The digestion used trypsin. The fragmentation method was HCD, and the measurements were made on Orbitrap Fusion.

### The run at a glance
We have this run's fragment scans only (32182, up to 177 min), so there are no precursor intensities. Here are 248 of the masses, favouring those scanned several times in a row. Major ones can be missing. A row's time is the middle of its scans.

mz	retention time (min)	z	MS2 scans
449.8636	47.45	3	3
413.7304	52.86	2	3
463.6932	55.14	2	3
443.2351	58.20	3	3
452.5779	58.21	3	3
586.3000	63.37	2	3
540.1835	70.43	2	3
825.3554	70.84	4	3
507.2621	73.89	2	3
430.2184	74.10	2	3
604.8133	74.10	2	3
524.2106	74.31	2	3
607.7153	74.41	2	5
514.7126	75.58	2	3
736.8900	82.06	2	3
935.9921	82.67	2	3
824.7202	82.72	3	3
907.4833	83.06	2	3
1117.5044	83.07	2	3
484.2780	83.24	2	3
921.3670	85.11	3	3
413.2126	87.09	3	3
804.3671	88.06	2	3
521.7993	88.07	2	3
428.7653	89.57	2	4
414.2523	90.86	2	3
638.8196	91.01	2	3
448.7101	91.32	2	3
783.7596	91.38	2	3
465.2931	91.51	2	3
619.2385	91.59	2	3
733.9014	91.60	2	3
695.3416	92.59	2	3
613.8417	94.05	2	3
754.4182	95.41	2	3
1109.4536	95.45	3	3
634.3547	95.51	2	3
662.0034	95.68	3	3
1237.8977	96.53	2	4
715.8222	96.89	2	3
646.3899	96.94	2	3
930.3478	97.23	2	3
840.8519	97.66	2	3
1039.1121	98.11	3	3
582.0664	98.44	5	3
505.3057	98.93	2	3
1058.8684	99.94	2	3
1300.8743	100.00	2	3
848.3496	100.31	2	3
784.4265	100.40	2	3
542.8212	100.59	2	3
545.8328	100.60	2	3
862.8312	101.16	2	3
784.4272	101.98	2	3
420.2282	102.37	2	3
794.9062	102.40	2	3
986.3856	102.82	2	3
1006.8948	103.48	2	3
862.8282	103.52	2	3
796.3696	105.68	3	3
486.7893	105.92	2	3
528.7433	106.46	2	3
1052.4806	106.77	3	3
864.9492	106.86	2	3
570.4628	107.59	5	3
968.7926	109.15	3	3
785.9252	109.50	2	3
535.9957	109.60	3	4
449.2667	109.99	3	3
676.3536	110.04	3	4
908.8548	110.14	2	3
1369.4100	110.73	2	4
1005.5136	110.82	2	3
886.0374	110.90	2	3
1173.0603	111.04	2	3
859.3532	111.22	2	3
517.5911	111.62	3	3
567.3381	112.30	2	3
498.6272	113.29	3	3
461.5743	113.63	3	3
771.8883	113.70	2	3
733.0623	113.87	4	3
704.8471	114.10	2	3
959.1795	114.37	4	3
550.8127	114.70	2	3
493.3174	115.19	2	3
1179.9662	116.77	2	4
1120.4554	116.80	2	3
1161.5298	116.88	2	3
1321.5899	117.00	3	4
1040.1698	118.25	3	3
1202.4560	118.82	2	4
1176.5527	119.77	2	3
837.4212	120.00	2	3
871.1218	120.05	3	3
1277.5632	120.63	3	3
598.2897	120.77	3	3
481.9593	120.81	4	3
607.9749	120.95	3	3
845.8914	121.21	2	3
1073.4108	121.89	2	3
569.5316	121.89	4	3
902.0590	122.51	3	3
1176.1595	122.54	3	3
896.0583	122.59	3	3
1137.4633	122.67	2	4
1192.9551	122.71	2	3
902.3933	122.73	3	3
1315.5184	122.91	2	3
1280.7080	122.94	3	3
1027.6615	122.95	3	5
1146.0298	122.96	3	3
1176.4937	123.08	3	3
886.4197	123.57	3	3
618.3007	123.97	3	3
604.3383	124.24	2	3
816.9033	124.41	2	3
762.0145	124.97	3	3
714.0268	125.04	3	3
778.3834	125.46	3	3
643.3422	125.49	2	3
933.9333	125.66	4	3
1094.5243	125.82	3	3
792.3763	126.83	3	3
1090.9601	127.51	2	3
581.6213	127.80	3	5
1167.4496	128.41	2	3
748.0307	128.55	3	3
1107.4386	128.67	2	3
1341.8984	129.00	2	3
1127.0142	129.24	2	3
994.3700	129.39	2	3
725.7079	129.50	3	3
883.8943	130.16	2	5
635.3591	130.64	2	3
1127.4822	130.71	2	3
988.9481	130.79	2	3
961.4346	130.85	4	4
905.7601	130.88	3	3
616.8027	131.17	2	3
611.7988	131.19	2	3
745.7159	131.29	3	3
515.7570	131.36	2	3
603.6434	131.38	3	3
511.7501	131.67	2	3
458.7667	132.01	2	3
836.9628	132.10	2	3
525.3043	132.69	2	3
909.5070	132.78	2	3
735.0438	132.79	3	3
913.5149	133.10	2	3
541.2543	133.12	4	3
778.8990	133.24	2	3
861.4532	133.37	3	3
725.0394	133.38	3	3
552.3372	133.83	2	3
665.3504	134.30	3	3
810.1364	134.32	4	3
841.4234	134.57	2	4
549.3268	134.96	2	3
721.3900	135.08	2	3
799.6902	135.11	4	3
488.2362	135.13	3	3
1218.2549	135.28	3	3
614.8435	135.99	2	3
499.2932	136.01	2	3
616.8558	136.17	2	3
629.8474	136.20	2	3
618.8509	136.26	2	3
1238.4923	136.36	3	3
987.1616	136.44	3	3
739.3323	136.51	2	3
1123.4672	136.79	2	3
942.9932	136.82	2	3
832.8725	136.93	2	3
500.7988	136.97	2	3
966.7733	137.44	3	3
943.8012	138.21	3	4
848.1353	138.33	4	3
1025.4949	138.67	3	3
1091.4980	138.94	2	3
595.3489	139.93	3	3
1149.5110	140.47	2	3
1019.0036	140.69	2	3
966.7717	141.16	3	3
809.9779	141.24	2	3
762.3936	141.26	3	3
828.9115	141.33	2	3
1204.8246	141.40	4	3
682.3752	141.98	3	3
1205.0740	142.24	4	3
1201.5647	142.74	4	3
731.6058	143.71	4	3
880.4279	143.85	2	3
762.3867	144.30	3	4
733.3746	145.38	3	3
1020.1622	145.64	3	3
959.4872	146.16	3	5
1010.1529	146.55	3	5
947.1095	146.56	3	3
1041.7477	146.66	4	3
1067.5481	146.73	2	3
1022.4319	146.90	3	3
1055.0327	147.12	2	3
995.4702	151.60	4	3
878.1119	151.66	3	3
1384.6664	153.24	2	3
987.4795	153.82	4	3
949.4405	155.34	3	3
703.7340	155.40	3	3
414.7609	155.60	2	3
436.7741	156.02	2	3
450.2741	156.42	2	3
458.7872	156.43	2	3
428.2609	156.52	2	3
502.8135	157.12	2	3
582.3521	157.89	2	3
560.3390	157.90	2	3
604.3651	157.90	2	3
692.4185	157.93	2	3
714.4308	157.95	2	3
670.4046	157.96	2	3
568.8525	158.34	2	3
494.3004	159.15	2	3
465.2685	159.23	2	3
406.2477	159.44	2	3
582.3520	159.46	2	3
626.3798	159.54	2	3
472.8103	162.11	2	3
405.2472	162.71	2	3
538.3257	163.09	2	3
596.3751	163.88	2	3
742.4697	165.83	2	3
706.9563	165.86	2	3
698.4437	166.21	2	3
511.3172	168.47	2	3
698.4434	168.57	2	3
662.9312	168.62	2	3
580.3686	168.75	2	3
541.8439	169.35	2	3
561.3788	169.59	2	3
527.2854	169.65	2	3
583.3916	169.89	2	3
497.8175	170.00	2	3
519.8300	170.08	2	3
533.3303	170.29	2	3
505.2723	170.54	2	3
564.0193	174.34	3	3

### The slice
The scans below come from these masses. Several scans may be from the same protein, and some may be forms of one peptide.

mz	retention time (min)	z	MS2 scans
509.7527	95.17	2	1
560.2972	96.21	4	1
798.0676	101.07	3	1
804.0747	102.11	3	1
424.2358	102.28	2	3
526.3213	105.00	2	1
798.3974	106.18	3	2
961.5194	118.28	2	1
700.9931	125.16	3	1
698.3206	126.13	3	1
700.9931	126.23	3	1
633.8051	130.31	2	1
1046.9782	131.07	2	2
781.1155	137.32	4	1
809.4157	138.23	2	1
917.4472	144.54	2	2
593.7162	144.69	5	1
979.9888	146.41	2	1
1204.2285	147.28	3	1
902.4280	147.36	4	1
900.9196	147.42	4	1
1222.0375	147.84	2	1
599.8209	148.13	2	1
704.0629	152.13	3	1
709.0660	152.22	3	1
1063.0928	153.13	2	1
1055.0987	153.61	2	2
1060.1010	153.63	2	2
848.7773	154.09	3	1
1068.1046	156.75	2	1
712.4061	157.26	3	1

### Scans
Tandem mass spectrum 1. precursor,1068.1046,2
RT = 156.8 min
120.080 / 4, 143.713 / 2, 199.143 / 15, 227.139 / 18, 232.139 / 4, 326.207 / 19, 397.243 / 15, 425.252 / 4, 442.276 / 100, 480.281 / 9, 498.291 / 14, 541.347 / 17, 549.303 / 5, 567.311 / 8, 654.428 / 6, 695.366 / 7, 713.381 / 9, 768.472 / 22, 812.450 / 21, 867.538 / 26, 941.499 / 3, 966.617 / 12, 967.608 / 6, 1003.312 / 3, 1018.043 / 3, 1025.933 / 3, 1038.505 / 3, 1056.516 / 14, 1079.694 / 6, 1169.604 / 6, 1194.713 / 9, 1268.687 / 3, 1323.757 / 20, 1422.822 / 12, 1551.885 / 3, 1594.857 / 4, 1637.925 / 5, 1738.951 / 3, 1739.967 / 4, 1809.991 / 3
Matches:
- (+26.02)-SLVATSQVEDLVVNLVPLGR (probable)
Peak annotations: 199.143 is a2, 227.139 is b2, 232.139 is y2, 326.207 is b3, 397.243 is b4, 425.252 is y4-NH3, 442.276 is y4, 480.281 is b5-H2O, 498.291 is b5, 541.347 is y5, 567.311 is b6-H2O, 654.428 is y6, 695.366 is b7-H2O, 713.381 is b7, 768.472 is y7, 812.450 is b8, 867.538 is y8, 941.499 is b9, 966.617 is y9, 1038.505 is b10-H2O, 1056.516 is b10, 1079.694 is y10, 1169.604 is b11, 1194.713 is y11, 1268.687 is b12, 1323.757 is y12, 1422.822 is y13, 1594.857 is b15, 1637.925 is y15, 1738.951 is y16, 1739.967 is y16 13C, 1809.991 is y17

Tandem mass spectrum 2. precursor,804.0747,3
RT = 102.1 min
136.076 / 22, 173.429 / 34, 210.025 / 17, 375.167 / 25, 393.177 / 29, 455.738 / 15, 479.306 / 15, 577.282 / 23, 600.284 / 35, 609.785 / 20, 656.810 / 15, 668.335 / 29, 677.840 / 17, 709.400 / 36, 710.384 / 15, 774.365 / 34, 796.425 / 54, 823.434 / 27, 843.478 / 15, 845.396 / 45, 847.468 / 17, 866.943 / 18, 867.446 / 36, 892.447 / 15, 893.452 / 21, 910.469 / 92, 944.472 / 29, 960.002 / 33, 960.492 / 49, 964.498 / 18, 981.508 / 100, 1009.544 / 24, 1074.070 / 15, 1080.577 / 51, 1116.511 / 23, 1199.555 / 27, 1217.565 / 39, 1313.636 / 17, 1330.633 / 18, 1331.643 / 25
Matches:
- YTQVWSHDVTIVANSTEASR(+10.01)K(+8.01) (confident)
Peak annotations: 136.076 is Imm-Y, 375.167 is b3-H2O, 393.177 is b3, 455.738 is y8++, 479.306 is y4, 600.284 is b10-H2O++, 709.400 is y6, 796.425 is y7, 823.434 is y15++, 866.943 is y16++, 867.446 is y16++ 13C, 893.452 is y8-NH3, 910.469 is y8, 960.002 is y17++, 981.508 is y9, 1080.577 is y10, 1116.511 is b9, 1199.555 is b10-H2O, 1217.565 is b10, 1330.633 is b11, 1331.643 is b11 13C

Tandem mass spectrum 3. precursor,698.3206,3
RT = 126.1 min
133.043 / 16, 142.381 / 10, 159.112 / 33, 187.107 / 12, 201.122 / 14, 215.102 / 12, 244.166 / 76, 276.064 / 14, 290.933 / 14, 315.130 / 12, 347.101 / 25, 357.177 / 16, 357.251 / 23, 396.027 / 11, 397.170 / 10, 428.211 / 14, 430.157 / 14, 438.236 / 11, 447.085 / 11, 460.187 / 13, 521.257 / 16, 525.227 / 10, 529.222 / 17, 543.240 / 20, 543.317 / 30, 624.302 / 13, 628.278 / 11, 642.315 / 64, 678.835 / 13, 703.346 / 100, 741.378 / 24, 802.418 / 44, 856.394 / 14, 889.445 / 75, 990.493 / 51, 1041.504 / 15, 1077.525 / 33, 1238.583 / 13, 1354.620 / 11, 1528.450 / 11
Matches:
- LDQADVVDC(+57.02)STSVC(+57.02)GELPK (confident)
Peak annotations: 133.043 is Imm-C(cam), 159.112 is internal-SV-CO, 187.107 is internal-SV, 201.122 is a2, 215.102 is internal-DV, 244.166 is y2, 276.064 is internal-DC(+57.02), 315.130 is internal-DQA, 347.101 is internal-C(+57.02)GE, 357.177 is b3, 357.251 is y3, 428.211 is b4, 430.157 is internal-DQAD, 460.187 is internal-C(+57.02)GEL, 525.227 is b5-H2O, 543.240 is b5, 543.317 is y5, 624.302 is b6-H2O, 642.315 is b6, 703.346 is y6, 741.378 is b7, 802.418 is y7, 856.394 is b8, 889.445 is y8, 990.493 is y9, 1077.525 is y10

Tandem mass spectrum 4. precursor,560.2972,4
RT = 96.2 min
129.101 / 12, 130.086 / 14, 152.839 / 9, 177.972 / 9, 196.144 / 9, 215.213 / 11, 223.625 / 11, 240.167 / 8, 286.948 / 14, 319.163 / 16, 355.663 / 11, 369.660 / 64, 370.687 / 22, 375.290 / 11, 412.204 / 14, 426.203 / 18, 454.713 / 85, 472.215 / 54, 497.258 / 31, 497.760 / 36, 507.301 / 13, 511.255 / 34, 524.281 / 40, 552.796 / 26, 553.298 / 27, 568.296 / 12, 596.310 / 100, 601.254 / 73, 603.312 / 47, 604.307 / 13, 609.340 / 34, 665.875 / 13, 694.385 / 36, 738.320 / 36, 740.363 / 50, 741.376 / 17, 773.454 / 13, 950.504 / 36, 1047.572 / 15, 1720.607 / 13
Matches:
- RAEDEHLGILGPPIHANVGDK (confident)
Peak annotations: 129.101 is y1-H2O, 130.086 is y1-NH3, 319.163 is y3, 369.660 is b6++, 370.687 is y7++, 426.203 is b7++, 454.713 is b8++, 472.215 is b4, 511.255 is b9++, 524.281 is y10++, 552.796 is y11++, 553.298 is y11++ 13C, 596.310 is b11++, 601.254 is b5, 603.312 is y6, 609.340 is y12++, 665.875 is y13++, 694.385 is y14++, 738.320 is b6, 740.363 is y7, 950.504 is y9, 1047.572 is y10

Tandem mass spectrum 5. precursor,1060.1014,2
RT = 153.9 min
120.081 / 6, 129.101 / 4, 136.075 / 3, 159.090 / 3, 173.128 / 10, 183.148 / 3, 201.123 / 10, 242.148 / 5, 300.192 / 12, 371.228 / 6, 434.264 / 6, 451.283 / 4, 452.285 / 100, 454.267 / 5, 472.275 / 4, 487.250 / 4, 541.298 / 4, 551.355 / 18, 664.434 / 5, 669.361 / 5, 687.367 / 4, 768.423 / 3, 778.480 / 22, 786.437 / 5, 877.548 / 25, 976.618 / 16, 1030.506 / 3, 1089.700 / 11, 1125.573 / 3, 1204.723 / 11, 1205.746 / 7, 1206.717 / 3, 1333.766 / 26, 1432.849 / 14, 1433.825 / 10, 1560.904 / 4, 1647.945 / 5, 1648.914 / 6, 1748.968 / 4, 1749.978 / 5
Matches:
- SLVATSQVEDLVVNLVPLGR(+10.01) (confident)
Peak annotations: 173.128 is a2, 201.123 is b2, 242.148 is y2, 300.192 is b3, 371.228 is b4, 452.285 is y4, 454.267 is b5-H2O, 472.275 is b5, 541.298 is b6-H2O, 551.355 is y5, 664.434 is y6, 669.361 is b7-H2O, 687.367 is b7, 768.423 is b8-H2O, 778.480 is y7, 786.437 is b8, 877.548 is y8, 976.618 is y9, 1030.506 is b10, 1089.700 is y10, 1125.573 is b11-H2O, 1204.723 is y11, 1333.766 is y12, 1432.849 is y13, 1560.904 is y14, 1647.945 is y15, 1748.968 is y16, 1749.978 is y16 13C

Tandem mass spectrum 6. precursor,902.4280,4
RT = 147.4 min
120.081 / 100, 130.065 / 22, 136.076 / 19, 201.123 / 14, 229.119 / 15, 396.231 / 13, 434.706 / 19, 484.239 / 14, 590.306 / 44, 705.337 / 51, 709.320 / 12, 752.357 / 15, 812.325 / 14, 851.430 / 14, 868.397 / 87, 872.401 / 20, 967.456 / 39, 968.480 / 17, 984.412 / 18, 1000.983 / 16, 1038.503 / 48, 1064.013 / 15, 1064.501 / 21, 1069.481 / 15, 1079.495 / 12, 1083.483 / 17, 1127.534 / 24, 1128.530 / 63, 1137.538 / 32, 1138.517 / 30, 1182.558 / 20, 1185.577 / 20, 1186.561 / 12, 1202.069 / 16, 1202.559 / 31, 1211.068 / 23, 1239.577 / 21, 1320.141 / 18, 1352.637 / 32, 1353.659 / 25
Matches:
- VEMEDAHTAVVGIPHGLDNW(+15.99)SFFAVYDGHAGSR(+6.02) (likely)
- VEMEDAHTAVVGIPH(+15.99)GLDNWSFFAVYDGHAGSR(+6.02) (unlikely)
These differ only in where the modification sits.
Peak annotations (best match): 120.081 is Imm-F, 136.076 is Imm-Y, 201.123 is a2, 229.119 is b2, 396.231 is y4, 434.706 is y8++, 484.239 is y9++, 590.306 is y6, 705.337 is y7, 752.357 is y20+++, 812.325 is b7, 868.397 is y8, 967.456 is y9, 984.412 is b9, 1038.503 is y10, 1079.495 is y19++, 1083.483 is b10, 1182.558 is b11, 1185.577 is y11, 1202.559 is b22-H2O++, 1239.577 is b12, 1352.637 is b13

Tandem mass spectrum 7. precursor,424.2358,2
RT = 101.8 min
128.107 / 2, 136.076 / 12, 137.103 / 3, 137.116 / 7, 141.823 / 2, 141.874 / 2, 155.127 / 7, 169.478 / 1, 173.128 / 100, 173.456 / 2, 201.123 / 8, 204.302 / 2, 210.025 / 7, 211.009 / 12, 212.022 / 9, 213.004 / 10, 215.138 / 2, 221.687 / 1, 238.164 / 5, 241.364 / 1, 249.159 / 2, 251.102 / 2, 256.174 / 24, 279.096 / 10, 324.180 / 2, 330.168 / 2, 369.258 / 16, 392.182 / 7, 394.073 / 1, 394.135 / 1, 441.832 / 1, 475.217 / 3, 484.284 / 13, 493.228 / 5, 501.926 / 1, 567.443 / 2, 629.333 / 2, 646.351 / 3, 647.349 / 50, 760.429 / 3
Matches:
- SLYDLTK(+8.01) (confident)
Peak annotations: 136.076 is Imm-Y, 137.116 is y1-H2O, 155.127 is y1, 173.128 is a2, 201.123 is b2, 215.138 is internal-LT, 238.164 is y2-H2O, 251.102 is internal-YD-CO, 256.174 is y2, 279.096 is internal-YD, 324.180 is y5++, 330.168 is internal-DLT, 369.258 is y3, 392.182 is internal-LYD, 484.284 is y4, 493.228 is internal-YDLT, 629.333 is y5-H2O, 647.349 is y5, 760.429 is y6

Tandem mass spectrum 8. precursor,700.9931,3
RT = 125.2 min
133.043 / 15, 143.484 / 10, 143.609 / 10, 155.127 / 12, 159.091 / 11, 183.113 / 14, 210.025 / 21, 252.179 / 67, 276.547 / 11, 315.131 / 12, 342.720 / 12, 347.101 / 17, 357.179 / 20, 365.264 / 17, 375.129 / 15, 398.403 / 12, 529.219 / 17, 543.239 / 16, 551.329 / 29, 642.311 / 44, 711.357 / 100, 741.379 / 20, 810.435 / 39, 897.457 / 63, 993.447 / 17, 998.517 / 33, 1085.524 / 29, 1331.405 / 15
Against scan 3, this peptide measures about 8.02 Da heavier. The peaks in common include that scan's b3, b5, b6 and b7. Moved by the same mass: that scan's y2 to 252.179, y3 to 365.264, y5 to 551.329, y6 to 711.357, y7 to 810.435.
Matches:
- LDQADVVDC(+57.02)STSVC(+57.02)GELPK(+8.01) (confident)
Peak annotations: 133.043 is Imm-C(cam), 155.127 is y1, 252.179 is y2, 315.131 is internal-DQA, 347.101 is internal-C(+57.02)GE, 357.179 is b3, 365.264 is y3, 543.239 is b5, 551.329 is y5, 642.311 is b6, 711.357 is y6, 741.379 is b7, 810.435 is y7, 897.457 is y8, 998.517 is y9, 1085.524 is y10

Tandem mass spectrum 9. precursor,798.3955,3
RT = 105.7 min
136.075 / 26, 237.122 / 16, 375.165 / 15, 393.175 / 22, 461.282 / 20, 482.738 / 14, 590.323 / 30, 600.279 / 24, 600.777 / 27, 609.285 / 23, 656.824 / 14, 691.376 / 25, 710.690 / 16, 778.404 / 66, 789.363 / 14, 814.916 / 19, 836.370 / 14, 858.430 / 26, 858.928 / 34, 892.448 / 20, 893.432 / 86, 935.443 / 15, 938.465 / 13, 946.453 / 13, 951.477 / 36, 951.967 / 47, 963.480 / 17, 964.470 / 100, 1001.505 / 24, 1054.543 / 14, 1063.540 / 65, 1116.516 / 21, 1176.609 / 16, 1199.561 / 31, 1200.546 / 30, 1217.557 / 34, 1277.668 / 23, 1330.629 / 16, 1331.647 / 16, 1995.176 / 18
Compared with scan 2, this peptide measures about 17.04 Da lighter. Shared peaks include that scan's b3, b9, b10 and b11. Shifted by that mass, divided by the ion's charge: that scan's y8 to 893.432, y9 to 964.470, y10 to 1063.540, y15++ to 814.916, y16++ to 858.430.
Matches:
- YTQVWSHDVTIVAN(+0.98)STEASRK (confident)
Peak annotations: 136.075 is Imm-Y, 237.122 is a2, 375.165 is b3-H2O, 393.175 is b3, 461.282 is y4, 482.738 is y9++, 590.323 is y5, 600.279 is b10-H2O++, 600.777 is b10-NH3++, 609.285 is b10++, 656.824 is b11-H2O++, 691.376 is y6, 778.404 is y7, 814.916 is y15++, 858.430 is y16++, 858.928 is y16++ 13C, 893.432 is y8, 946.453 is y9-H2O, 951.477 is y17++, 964.470 is y9, 1063.540 is y10, 1116.516 is b9, 1176.609 is y11, 1199.561 is b10-H2O, 1200.546 is b10-NH3, 1217.557 is b10, 1277.668 is y12, 1330.629 is b11

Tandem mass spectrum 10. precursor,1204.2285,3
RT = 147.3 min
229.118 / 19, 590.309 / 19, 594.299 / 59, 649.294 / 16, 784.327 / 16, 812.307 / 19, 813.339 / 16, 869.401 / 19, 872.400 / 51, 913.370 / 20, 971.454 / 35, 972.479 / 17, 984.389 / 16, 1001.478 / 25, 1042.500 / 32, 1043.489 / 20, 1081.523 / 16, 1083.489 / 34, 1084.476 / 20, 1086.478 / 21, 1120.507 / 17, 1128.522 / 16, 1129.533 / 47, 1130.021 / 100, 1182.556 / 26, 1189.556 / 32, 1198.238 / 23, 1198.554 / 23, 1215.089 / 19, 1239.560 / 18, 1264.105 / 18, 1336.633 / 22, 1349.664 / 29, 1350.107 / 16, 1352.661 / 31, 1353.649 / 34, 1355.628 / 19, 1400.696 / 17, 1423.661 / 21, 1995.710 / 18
Matches:
- VEMEDAHTAVVGIPHGLDNW(+15.99)SFFAVYDGHAGSR(+10.01) (possible)
- VEMEDAHTAVVGIPH(+15.99)GLDNWSFFAVYDGHAGSR(+10.01) (unlikely)
- VEMEDAHTAVVGIP(+15.99)HGLDNWSFFAVYDGHAGSR(+10.01) (unlikely)
These differ only in where the modification sits.
Peak annotations (best match): 229.118 is b2, 594.299 is y6, 872.400 is y8, 913.370 is b8, 971.454 is y9, 1042.500 is y10, 1083.489 is b10, 1129.533 is b21-NH3++, 1130.021 is y20++, 1182.556 is b11, 1189.556 is y11, 1198.238 is parent-H2O+++, 1198.554 is parent-NH3+++, 1215.089 is y22++, 1239.560 is b12, 1336.633 is y12, 1349.664 is y25++, 1352.661 is b13, 1423.661 is y13

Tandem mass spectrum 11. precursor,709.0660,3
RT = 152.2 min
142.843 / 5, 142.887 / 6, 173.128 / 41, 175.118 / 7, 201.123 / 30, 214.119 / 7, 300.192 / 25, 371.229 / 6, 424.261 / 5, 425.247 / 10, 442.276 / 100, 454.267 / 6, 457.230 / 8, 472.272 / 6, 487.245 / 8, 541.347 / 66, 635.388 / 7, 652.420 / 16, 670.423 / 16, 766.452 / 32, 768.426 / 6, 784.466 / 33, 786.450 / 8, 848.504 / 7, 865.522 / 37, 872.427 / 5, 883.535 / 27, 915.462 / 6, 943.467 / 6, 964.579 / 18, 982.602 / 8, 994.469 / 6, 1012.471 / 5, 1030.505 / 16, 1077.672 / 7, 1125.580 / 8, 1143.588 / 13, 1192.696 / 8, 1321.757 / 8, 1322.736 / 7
Matches: no confident match

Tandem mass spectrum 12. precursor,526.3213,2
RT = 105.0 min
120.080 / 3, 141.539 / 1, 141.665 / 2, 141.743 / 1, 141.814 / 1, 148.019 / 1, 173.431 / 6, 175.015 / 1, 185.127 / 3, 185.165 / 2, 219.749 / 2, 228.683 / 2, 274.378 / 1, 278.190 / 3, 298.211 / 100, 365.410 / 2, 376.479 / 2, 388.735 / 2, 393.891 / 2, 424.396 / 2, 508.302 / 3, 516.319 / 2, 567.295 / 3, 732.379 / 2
Matches: unassigned

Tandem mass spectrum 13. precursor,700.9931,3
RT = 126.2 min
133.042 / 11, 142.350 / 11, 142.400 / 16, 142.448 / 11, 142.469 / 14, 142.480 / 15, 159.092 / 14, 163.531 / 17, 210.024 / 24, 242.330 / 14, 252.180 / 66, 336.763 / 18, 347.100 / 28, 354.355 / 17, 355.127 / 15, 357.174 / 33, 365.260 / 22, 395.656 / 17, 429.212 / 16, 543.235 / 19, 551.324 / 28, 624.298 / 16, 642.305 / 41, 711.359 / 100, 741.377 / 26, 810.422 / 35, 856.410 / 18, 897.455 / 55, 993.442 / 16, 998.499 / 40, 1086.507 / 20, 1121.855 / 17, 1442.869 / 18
Same precursor as scan 8. The peaks in common include that scan's b7, y2, y3, y5, y6, y7, y8 and y9.
Matches:
- LDQADVVDC(+57.02)STSVC(+57.02)GELPK(+8.01) (confident)
Peak annotations: 133.042 is Imm-C(cam), 252.180 is y2, 347.100 is internal-C(+57.02)GE, 357.174 is b3, 365.260 is y3, 543.235 is b5, 551.324 is y5, 624.298 is b6-H2O, 642.305 is b6, 711.359 is y6, 741.377 is b7, 810.422 is y7, 856.410 is b8, 897.455 is y8, 998.499 is y9

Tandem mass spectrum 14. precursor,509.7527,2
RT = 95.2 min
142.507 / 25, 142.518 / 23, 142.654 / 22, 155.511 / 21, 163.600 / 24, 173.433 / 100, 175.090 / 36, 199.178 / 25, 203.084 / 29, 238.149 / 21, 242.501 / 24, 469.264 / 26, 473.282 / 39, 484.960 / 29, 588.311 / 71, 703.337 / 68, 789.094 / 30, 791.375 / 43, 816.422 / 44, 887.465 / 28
Matches:
- MALDN(+0.98)GGLAR (confident)
Peak annotations: 175.090 is a2, 203.084 is b2, 473.282 is y5, 588.311 is y6, 703.337 is y7, 816.422 is y8, 887.465 is y9

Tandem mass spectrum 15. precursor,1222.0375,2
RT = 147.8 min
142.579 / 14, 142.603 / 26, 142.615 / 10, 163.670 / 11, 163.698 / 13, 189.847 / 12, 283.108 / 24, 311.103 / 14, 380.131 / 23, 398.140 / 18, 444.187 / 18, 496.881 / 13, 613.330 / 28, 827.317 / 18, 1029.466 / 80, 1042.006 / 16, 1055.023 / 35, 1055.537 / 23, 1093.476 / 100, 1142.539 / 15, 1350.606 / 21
Matches:
- M(+15.99)YSINGYTFGSLPGLSM(+15.99)C(+57.02)AADR (possible)
Peak annotations: 283.108 is a2, 311.103 is b2, 380.131 is b3-H2O, 398.140 is b3, 1029.466 is b9-CH4SO, 1093.476 is b9, 1350.606 is b12

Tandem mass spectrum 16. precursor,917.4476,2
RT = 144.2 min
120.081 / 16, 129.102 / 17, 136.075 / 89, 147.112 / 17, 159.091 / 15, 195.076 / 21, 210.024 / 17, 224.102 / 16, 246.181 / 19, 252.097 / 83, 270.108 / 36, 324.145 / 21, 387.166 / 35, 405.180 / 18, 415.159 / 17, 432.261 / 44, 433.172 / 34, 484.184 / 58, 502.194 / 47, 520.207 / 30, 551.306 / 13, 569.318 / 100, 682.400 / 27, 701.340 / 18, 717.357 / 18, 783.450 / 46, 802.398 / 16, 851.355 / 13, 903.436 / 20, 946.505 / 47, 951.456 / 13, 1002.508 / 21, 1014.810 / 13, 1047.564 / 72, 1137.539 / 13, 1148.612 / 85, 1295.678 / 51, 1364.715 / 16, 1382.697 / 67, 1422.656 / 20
Matches:
- TSGYTFTEYTIHWVK as its M+1 isotope (confident)
Peak annotations: 120.081 is Imm-F, 129.102 is y1-H2O, 136.075 is Imm-Y, 147.112 is y1, 159.091 is Imm-W, 246.181 is y2, 432.261 is y3, 551.306 is y4-H2O, 569.318 is y4, 682.400 is y5, 783.450 is y6, 946.505 is y7

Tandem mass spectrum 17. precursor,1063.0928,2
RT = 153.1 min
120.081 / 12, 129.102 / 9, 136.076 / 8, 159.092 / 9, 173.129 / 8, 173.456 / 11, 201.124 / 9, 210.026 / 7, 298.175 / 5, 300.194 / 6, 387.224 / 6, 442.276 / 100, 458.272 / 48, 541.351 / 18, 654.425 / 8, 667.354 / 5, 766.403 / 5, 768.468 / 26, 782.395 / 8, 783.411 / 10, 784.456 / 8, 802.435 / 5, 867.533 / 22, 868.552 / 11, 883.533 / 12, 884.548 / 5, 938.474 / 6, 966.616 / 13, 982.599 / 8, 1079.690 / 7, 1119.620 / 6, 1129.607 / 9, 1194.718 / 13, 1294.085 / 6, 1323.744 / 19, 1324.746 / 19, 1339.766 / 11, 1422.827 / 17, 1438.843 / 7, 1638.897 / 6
Matches: unknown

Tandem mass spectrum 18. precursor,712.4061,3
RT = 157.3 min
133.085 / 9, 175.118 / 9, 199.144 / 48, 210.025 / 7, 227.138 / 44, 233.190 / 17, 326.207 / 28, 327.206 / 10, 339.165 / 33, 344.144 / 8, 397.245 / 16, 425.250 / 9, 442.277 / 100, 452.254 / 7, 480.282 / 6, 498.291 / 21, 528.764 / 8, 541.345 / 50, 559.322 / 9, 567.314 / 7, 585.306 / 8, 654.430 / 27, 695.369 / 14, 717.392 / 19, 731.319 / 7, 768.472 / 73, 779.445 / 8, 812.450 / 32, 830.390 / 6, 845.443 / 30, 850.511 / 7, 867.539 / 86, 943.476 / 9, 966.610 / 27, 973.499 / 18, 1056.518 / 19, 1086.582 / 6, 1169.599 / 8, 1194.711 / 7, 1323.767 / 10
Same neutral mass as scan 1, in a different charge state. The peaks in common include scan 1's y4, y5, y6, y7, y8, y9, y11 and y12.
Matches:
- (+26.02)-SLVATSQVEDLVVNLVPLGR (likely)
Peak annotations: 175.118 is y1, 199.144 is a2, 227.138 is b2, 326.207 is b3, 344.144 is internal-VED, 397.245 is b4, 425.250 is y4-NH3, 442.277 is y4, 480.282 is b5-H2O, 498.291 is b5, 541.345 is y5, 567.314 is b6-H2O, 654.430 is y6, 695.369 is b7-H2O, 768.472 is y7, 812.450 is b8, 850.511 is y8-NH3, 867.539 is y8, 966.610 is y9, 1056.518 is b10, 1169.599 is b11, 1194.711 is y11, 1323.767 is y12

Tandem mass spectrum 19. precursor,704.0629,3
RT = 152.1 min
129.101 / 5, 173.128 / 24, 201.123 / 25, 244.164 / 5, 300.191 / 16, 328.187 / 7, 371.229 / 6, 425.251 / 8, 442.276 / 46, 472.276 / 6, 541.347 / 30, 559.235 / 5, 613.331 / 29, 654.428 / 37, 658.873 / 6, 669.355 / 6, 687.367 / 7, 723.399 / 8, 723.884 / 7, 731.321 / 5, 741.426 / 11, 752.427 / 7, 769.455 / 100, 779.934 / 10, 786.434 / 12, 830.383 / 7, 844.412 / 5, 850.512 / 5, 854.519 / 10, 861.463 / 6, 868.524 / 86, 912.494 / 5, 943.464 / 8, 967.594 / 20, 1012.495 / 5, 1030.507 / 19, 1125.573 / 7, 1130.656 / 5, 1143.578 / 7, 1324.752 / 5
Against scan 5, the neutral mass is about 9.02 Da lighter. Shared peaks include scan 5's b2, b3, b4, b5, b7, b8 and b10. Shifted by that mass: that scan's y7 to 769.455, y8 to 868.524, y9 to 967.594, y12 to 1324.752.
Matches:
- SLVATSQVEDLVVN(+0.98)LVPLGR (confident)
Peak annotations: 173.128 is a2, 201.123 is b2, 300.191 is b3, 328.187 is internal-DLV, 371.229 is b4, 425.251 is y4-NH3, 442.276 is y4, 472.276 is b5, 541.347 is y5, 654.428 is y6, 669.355 is b7-H2O, 687.367 is b7, 752.427 is y7-NH3, 769.455 is y7, 786.434 is b8, 868.524 is y8, 967.594 is y9, 1012.495 is b10-H2O, 1030.507 is b10, 1125.573 is b11-H2O, 1143.578 is b11, 1324.752 is y12

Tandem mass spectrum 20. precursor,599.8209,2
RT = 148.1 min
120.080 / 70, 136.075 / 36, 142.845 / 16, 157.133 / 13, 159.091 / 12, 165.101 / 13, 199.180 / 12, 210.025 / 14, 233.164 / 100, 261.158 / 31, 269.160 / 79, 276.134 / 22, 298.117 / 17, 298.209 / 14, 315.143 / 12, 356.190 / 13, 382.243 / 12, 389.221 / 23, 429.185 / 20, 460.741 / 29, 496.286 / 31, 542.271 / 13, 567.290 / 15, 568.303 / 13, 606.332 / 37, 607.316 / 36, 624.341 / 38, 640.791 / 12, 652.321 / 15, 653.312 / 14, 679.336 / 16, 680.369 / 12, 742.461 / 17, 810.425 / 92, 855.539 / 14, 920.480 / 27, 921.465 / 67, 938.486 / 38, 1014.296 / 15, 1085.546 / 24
Matches:
- IFQWQNIHL (confident)
Peak annotations: 120.080 is Imm-F, 159.091 is Imm-W, 233.164 is a2, 261.158 is b2, 269.160 is y2, 276.134 is internal-FQ, 315.143 is internal-QW, 356.190 is internal-QNI, 382.243 is y3, 389.221 is b3, 429.185 is internal-WQN, 496.286 is y4, 542.271 is internal-WQNI, 607.316 is y5-NH3, 624.341 is y5, 810.425 is y6, 921.465 is y7-NH3, 938.486 is y7, 1085.546 is y8

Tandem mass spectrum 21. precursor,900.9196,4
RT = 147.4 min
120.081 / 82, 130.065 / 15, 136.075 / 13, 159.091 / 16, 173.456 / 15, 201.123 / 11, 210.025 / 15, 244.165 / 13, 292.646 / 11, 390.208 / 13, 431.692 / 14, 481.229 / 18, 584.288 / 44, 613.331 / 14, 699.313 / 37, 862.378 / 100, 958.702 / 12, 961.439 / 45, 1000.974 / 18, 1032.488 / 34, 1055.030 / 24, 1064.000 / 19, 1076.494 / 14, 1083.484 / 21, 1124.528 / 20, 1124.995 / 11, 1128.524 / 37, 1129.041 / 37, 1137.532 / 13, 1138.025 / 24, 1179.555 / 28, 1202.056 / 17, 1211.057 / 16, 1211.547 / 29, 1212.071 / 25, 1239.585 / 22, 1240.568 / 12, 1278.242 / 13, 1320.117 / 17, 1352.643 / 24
Matches:
- VEMEDAHTAVVGIPHGLEDWSFFAVYDGHAGSR as its M+1 isotope (possible)
- VEM(+15.99)EDAHTAVVGIPHGLDNWSFFAVYDGHAGSR (unlikely)
- VEMEDAHTAVVGIPHGLDNW(+15.99)SFFAVYDGHAGSR (unlikely)
Peak annotations (best match): 120.081 is Imm-F, 136.075 is Imm-Y, 159.091 is Imm-W, 201.123 is a2, 292.646 is y6++, 390.208 is y4, 431.692 is y8++, 481.229 is y9++, 584.288 is y6, 699.313 is y7, 862.378 is y8, 961.439 is y9, 1000.974 is b19++, 1032.488 is y10, 1083.484 is b10, 1124.528 is y20++, 1128.524 is b21-H2O++, 1137.532 is b21++, 1138.025 is b21++ 13C, 1179.555 is y11, 1202.056 is b22-H2O++, 1211.057 is b22++, 1239.585 is b12, 1320.117 is b24++, 1352.643 is b13

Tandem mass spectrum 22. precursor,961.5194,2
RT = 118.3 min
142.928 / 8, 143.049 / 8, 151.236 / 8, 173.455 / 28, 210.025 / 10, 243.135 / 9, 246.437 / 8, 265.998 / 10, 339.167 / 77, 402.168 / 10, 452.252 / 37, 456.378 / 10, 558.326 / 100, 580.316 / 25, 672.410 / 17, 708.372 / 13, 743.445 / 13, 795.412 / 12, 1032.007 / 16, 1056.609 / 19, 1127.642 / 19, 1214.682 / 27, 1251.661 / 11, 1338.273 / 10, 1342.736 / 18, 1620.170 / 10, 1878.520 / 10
Matches:
- (-17.03)-QVQLQQSGGDLVKPGGSLK (probable)
Peak annotations: 339.167 is b3, 452.252 is b4, 558.326 is y6, 580.316 is b5, 708.372 is b6, 795.412 is b7, 1127.642 is y12, 1214.682 is y13, 1342.736 is y14

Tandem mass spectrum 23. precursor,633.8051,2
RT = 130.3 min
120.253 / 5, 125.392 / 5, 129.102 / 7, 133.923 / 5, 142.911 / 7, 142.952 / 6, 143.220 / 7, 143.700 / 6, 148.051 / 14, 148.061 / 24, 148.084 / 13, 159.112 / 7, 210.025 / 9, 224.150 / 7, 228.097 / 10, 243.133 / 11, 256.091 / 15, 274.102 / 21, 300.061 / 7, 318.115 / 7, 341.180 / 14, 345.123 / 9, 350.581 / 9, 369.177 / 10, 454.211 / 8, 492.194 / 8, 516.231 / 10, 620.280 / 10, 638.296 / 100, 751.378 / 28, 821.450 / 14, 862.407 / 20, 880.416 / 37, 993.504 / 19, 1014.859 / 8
Matches:
- DGTIEIPSC(+57.02)FK (confident)
Peak annotations: 129.102 is y1-H2O, 243.133 is internal-IE, 256.091 is b3-H2O, 274.102 is b3, 345.123 is internal-PSC(+57.02), 369.177 is b4-H2O, 454.211 is y3, 516.231 is b5, 620.280 is y5-H2O, 638.296 is y5, 751.378 is y6, 862.407 is y7-H2O, 880.416 is y7, 993.504 is y8

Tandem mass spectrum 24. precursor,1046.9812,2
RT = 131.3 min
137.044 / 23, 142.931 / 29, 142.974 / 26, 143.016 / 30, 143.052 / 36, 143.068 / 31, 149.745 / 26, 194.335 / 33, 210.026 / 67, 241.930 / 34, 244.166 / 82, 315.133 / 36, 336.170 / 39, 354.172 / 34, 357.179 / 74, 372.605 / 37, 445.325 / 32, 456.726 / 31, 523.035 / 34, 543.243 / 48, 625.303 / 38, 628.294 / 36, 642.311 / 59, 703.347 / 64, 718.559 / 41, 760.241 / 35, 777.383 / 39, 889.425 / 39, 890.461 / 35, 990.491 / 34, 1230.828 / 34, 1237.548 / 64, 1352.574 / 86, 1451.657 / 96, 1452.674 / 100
The same neutral mass as scan 3, in a different charge state, but 5 min later. The peaks in common include scan 3's b3, b5, b6, y2, y6 and y9.
Matches:
- LDQADVVDC(+57.02)STSVC(+57.02)GELPK (probable)
Peak annotations: 244.166 is y2, 315.133 is internal-DQA, 357.179 is b3, 543.243 is b5, 642.311 is b6, 703.347 is y6, 990.491 is y9, 1237.548 is y11, 1352.574 is y12, 1451.657 is y13

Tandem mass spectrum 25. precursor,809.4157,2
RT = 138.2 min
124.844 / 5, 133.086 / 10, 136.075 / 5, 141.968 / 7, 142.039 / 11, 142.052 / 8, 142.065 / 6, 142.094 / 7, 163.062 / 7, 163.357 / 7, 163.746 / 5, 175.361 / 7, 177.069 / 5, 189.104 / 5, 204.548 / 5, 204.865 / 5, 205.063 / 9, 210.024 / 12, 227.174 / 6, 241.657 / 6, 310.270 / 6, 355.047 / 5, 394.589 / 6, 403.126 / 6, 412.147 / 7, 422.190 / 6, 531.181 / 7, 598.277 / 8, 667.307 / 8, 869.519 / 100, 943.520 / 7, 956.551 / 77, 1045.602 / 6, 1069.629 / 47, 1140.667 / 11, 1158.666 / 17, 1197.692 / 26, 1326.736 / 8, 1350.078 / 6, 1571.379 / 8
Matches:
- M(+15.99)GSEGALSPGGVASLLR (probable)
Peak annotations: 177.069 is a2, 205.063 is b2, 227.174 is internal-LL, 403.126 is b4-H2O, 531.181 is b6-H2O, 869.519 is y9, 956.551 is y10, 1069.629 is y11, 1140.667 is y12, 1197.692 is y13, 1326.736 is y14

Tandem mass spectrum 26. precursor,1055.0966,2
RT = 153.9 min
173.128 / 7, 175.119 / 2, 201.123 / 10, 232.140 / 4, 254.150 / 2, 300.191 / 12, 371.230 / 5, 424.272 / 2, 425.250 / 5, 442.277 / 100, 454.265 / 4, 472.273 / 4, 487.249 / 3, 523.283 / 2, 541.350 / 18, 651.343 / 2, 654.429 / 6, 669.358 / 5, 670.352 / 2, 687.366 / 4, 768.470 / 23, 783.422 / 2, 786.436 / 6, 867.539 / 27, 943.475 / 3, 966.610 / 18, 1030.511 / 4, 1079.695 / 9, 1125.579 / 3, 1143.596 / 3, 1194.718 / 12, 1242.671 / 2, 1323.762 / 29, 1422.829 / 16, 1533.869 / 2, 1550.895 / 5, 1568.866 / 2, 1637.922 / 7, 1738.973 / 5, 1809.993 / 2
Compared with scan 19, the neutral mass is about 0.99 Da lighter. Shared peaks include that scan's b5, b7, b8, b10, b11, y4, y5 and y6. Moved by the same mass: that scan's y7 to 768.470, y8 to 867.539, y9 to 966.610, y12 to 1323.762.
Matches:
- SLVATSQVEDLVVNLVPLGR (confident)
Peak annotations: 173.128 is a2, 175.119 is y1, 201.123 is b2, 232.140 is y2, 300.191 is b3, 371.230 is b4, 425.250 is y4-NH3, 442.277 is y4, 454.265 is b5-H2O, 472.273 is b5, 541.350 is y5, 654.429 is y6, 669.358 is b7-H2O, 687.366 is b7, 768.470 is y7, 786.436 is b8, 867.539 is y8, 966.610 is y9, 1030.511 is b10, 1079.695 is y10, 1125.579 is b11-H2O, 1143.596 is b11, 1194.718 is y11, 1323.762 is y12, 1422.829 is y13, 1533.869 is y14-NH3, 1550.895 is y14, 1568.866 is b15, 1637.922 is y15, 1738.973 is y16, 1809.993 is y17

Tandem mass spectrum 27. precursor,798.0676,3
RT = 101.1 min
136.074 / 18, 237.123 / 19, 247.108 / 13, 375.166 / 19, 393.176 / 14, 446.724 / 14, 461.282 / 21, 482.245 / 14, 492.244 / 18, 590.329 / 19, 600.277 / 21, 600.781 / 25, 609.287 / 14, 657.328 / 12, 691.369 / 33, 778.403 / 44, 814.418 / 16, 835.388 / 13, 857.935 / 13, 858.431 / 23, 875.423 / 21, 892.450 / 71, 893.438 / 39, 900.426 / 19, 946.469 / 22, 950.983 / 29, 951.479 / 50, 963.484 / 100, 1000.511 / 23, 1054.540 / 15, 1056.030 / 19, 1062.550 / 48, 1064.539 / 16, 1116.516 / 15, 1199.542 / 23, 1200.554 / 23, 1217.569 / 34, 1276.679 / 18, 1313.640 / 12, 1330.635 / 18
Relative to scan 9, the neutral mass is about 0.98 Da lighter. Shared peaks include that scan's b9, b10, b10++, b11, y4, y5, y6 and y7. Shifted by that mass, divided by the ion's charge: scan 9's y8 to 892.450, y9 to 963.484, y9++ to 482.245, y10 to 1062.550, y12 to 1276.679.
Matches:
- YTQVWSHDVTIVANSTEASRK (confident)
Peak annotations: 136.074 is Imm-Y, 237.123 is a2, 247.108 is b2-H2O, 375.166 is b3-H2O, 393.176 is b3, 446.724 is y8++, 461.282 is y4, 482.245 is y9++, 492.244 is b4, 590.329 is y5, 600.277 is b10-H2O++, 600.781 is b10-H2O++ 13C, 609.287 is b10++, 691.369 is y6, 778.403 is y7, 814.418 is y15++, 857.935 is y16++, 858.431 is y16++ 13C, 875.423 is y8-NH3, 892.450 is y8, 950.983 is y17++, 951.479 is y17++ 13C, 963.484 is y9, 1000.511 is y18++, 1056.030 is y19-NH3++, 1062.550 is y10, 1064.539 is y19++, 1116.516 is b9, 1199.542 is b10-H2O, 1200.554 is b10-H2O 13C, 1217.569 is b10, 1276.679 is y12, 1330.635 is b11

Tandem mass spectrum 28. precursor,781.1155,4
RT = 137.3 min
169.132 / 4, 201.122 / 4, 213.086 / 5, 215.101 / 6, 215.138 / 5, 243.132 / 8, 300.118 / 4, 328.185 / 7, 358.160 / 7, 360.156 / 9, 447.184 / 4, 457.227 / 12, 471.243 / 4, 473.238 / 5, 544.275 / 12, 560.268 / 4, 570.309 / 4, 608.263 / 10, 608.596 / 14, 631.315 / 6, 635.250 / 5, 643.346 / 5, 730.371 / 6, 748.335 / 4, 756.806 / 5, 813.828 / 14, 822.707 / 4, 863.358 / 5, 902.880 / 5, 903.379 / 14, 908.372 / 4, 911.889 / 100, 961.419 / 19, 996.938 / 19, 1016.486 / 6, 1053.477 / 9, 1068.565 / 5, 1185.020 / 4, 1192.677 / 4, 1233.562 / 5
Matches:
- VDLEISPDFLAVPVGGHENSHC(+57.02)IC(+57.02)GNER (confident)
Peak annotations: 201.122 is internal-IS, 213.086 is internal-PD, 215.101 is b2, 215.138 is internal-LE-CO, 243.132 is internal-LE, 300.118 is internal-SPD, 328.185 is b3, 358.160 is internal-DLE, 360.156 is internal-PDF, 447.184 is internal-SPDF, 457.227 is b4, 471.243 is internal-DLEI, 473.238 is internal-PDFL, 544.275 is internal-PDFLA, 570.309 is b5, 608.263 is y16+++, 608.596 is y16+++ 13C, 635.250 is y5, 643.346 is internal-PDFLAV, 748.335 is y6, 756.806 is y12++, 813.828 is y14++, 863.358 is y15++, 902.880 is y16-H2O++, 903.379 is y16-NH3++, 908.372 is y7, 911.889 is y16++, 961.419 is y17++, 996.938 is y18++, 1016.486 is b9, 1053.477 is y19++

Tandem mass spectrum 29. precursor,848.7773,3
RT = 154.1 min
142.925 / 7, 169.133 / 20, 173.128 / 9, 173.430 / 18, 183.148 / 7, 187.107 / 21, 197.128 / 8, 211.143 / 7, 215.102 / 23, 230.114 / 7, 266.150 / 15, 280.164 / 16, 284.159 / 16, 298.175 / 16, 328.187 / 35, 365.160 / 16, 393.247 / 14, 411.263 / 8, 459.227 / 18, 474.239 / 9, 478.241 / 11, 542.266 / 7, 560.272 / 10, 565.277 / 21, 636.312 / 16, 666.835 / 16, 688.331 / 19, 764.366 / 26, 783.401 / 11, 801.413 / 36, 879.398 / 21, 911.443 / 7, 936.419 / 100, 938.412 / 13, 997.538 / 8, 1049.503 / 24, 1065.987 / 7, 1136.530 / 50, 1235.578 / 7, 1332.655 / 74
Matches:
- GVLM(+15.99)TQSPLSLPVRLGDQASISCR (probable)
Peak annotations: 280.164 is internal-SPL-H2O, 298.175 is internal-SPL, 365.160 is y3, 478.241 is y4, 565.277 is y5, 636.312 is y6, 764.366 is y7, 879.398 is y8, 936.419 is y9, 1049.503 is y10

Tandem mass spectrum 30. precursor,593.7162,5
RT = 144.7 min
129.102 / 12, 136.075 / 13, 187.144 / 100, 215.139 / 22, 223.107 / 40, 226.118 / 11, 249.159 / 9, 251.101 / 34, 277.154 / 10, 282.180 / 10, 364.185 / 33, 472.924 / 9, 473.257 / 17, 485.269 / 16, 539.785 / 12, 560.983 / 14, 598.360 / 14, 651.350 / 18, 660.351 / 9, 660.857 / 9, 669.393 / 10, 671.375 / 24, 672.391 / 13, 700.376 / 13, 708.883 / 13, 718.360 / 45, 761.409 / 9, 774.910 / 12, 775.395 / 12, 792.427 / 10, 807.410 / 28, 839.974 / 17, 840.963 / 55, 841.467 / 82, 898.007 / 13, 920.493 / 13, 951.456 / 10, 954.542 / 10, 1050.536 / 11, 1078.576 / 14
Matches:
- KVADALASAAGHLDDLPGALSALSDLHAHK (probable)
Peak annotations: 129.102 is y1-H2O, 226.118 is internal-PGA, 282.180 is b3-NH3, 472.924 is y14+++, 485.269 is b5, 539.785 is y10++, 598.360 is b6, 651.350 is y13-H2O++, 660.351 is y13++, 660.857 is b14++, 669.393 is b7, 700.376 is y14-NH3++, 708.883 is y14++, 718.360 is b15++, 774.910 is b16++, 807.410 is y7, 920.493 is y8, 1078.576 is y10

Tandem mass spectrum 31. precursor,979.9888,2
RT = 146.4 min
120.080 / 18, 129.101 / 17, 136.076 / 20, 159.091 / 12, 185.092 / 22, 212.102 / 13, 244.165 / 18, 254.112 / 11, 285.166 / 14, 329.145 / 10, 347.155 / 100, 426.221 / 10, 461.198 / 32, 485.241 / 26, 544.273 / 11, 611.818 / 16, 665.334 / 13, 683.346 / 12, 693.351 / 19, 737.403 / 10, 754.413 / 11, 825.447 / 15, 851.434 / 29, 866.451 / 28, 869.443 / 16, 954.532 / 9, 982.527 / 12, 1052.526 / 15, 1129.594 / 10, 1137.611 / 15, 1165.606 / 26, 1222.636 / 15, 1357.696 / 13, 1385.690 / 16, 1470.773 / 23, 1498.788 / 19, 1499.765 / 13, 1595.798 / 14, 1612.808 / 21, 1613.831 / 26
Matches:
- QRPGQGLEWIGYINPSSG (confident)
Peak annotations: 136.076 is Imm-Y, 159.091 is Imm-W, 185.092 is internal-PS, 212.102 is internal-NP, 285.166 is b2, 329.145 is y4-H2O, 347.155 is y4, 461.198 is y5, 611.818 is b11++, 693.351 is b12++, 737.403 is b7, 866.451 is b8, 1052.526 is b9, 1137.611 is a10, 1165.606 is b10, 1222.636 is b11, 1357.696 is a12, 1385.690 is b12, 1470.773 is a13, 1498.788 is b13, 1595.798 is b14-NH3, 1612.808 is b14

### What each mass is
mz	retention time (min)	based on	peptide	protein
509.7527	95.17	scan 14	MALDN(+0.98)GGLAR	-
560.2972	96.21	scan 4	RAEDEHLGILGPPIHANVGDK	-
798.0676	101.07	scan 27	YTQVWSHDVTIVANSTEASRK	-
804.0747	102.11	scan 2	YTQVWSHDVTIVANSTEASR(+10.01)K(+8.01)	-
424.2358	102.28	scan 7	SLYDLTK(+8.01)	-
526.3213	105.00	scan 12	no label	-
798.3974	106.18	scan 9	YTQVWSHDVTIVAN(+0.98)STEASRK	-
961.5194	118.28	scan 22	(-17.03)-QVQLQQSGGDLVKPGGSLK	-
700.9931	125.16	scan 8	LDQADVVDC(+57.02)STSVC(+57.02)GELPK(+8.01)	-
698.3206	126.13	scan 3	LDQADVVDC(+57.02)STSVC(+57.02)GELPK	-
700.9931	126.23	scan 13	LDQADVVDC(+57.02)STSVC(+57.02)GELPK(+8.01)	-
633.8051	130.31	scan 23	DGTIEIPSC(+57.02)FK	-
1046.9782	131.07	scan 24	LDQADVVDC(+57.02)STSVC(+57.02)GELPK	-
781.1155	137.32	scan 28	VDLEISPDFLAVPVGGHENSHC(+57.02)IC(+57.02)GNER	-
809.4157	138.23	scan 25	M(+15.99)GSEGALSPGGVASLLR	-
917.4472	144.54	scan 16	TSGYTFTEYTIHWVK as its M+1 isotope	-
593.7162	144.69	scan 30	KVADALASAAGHLDDLPGALSALSDLHAHK	-
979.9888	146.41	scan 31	QRPGQGLEWIGYINPSSG	-
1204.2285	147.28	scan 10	VEMEDAHTAVVGIPHGLDNW(+15.99)SFFAVYDGHAGSR(+10.01) (site uncertain)	-
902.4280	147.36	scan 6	VEMEDAHTAVVGIPHGLDNW(+15.99)SFFAVYDGHAGSR(+6.02) (site uncertain)	-
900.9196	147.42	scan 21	VEMEDAHTAVVGIPHGLEDWSFFAVYDGHAGSR as its M+1 isotope (uncertain)	PPM1B, if the peptide is right
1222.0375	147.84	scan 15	M(+15.99)YSINGYTFGSLPGLSM(+15.99)C(+57.02)AADR (uncertain)	-
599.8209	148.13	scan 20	IFQWQNIHL	-
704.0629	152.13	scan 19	SLVATSQVEDLVVN(+0.98)LVPLGR	-
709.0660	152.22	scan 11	no label	-
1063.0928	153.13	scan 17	no label	-
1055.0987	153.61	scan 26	SLVATSQVEDLVVNLVPLGR	-
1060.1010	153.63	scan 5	SLVATSQVEDLVVNLVPLGR(+10.01)	-
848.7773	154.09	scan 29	GVLM(+15.99)TQSPLSLPVRLGDQASISCR	-
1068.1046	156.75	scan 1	(+26.02)-SLVATSQVEDLVVNLVPLGR	-
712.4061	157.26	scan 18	(+26.02)-SLVATSQVEDLVVNLVPLGR (uncertain)	-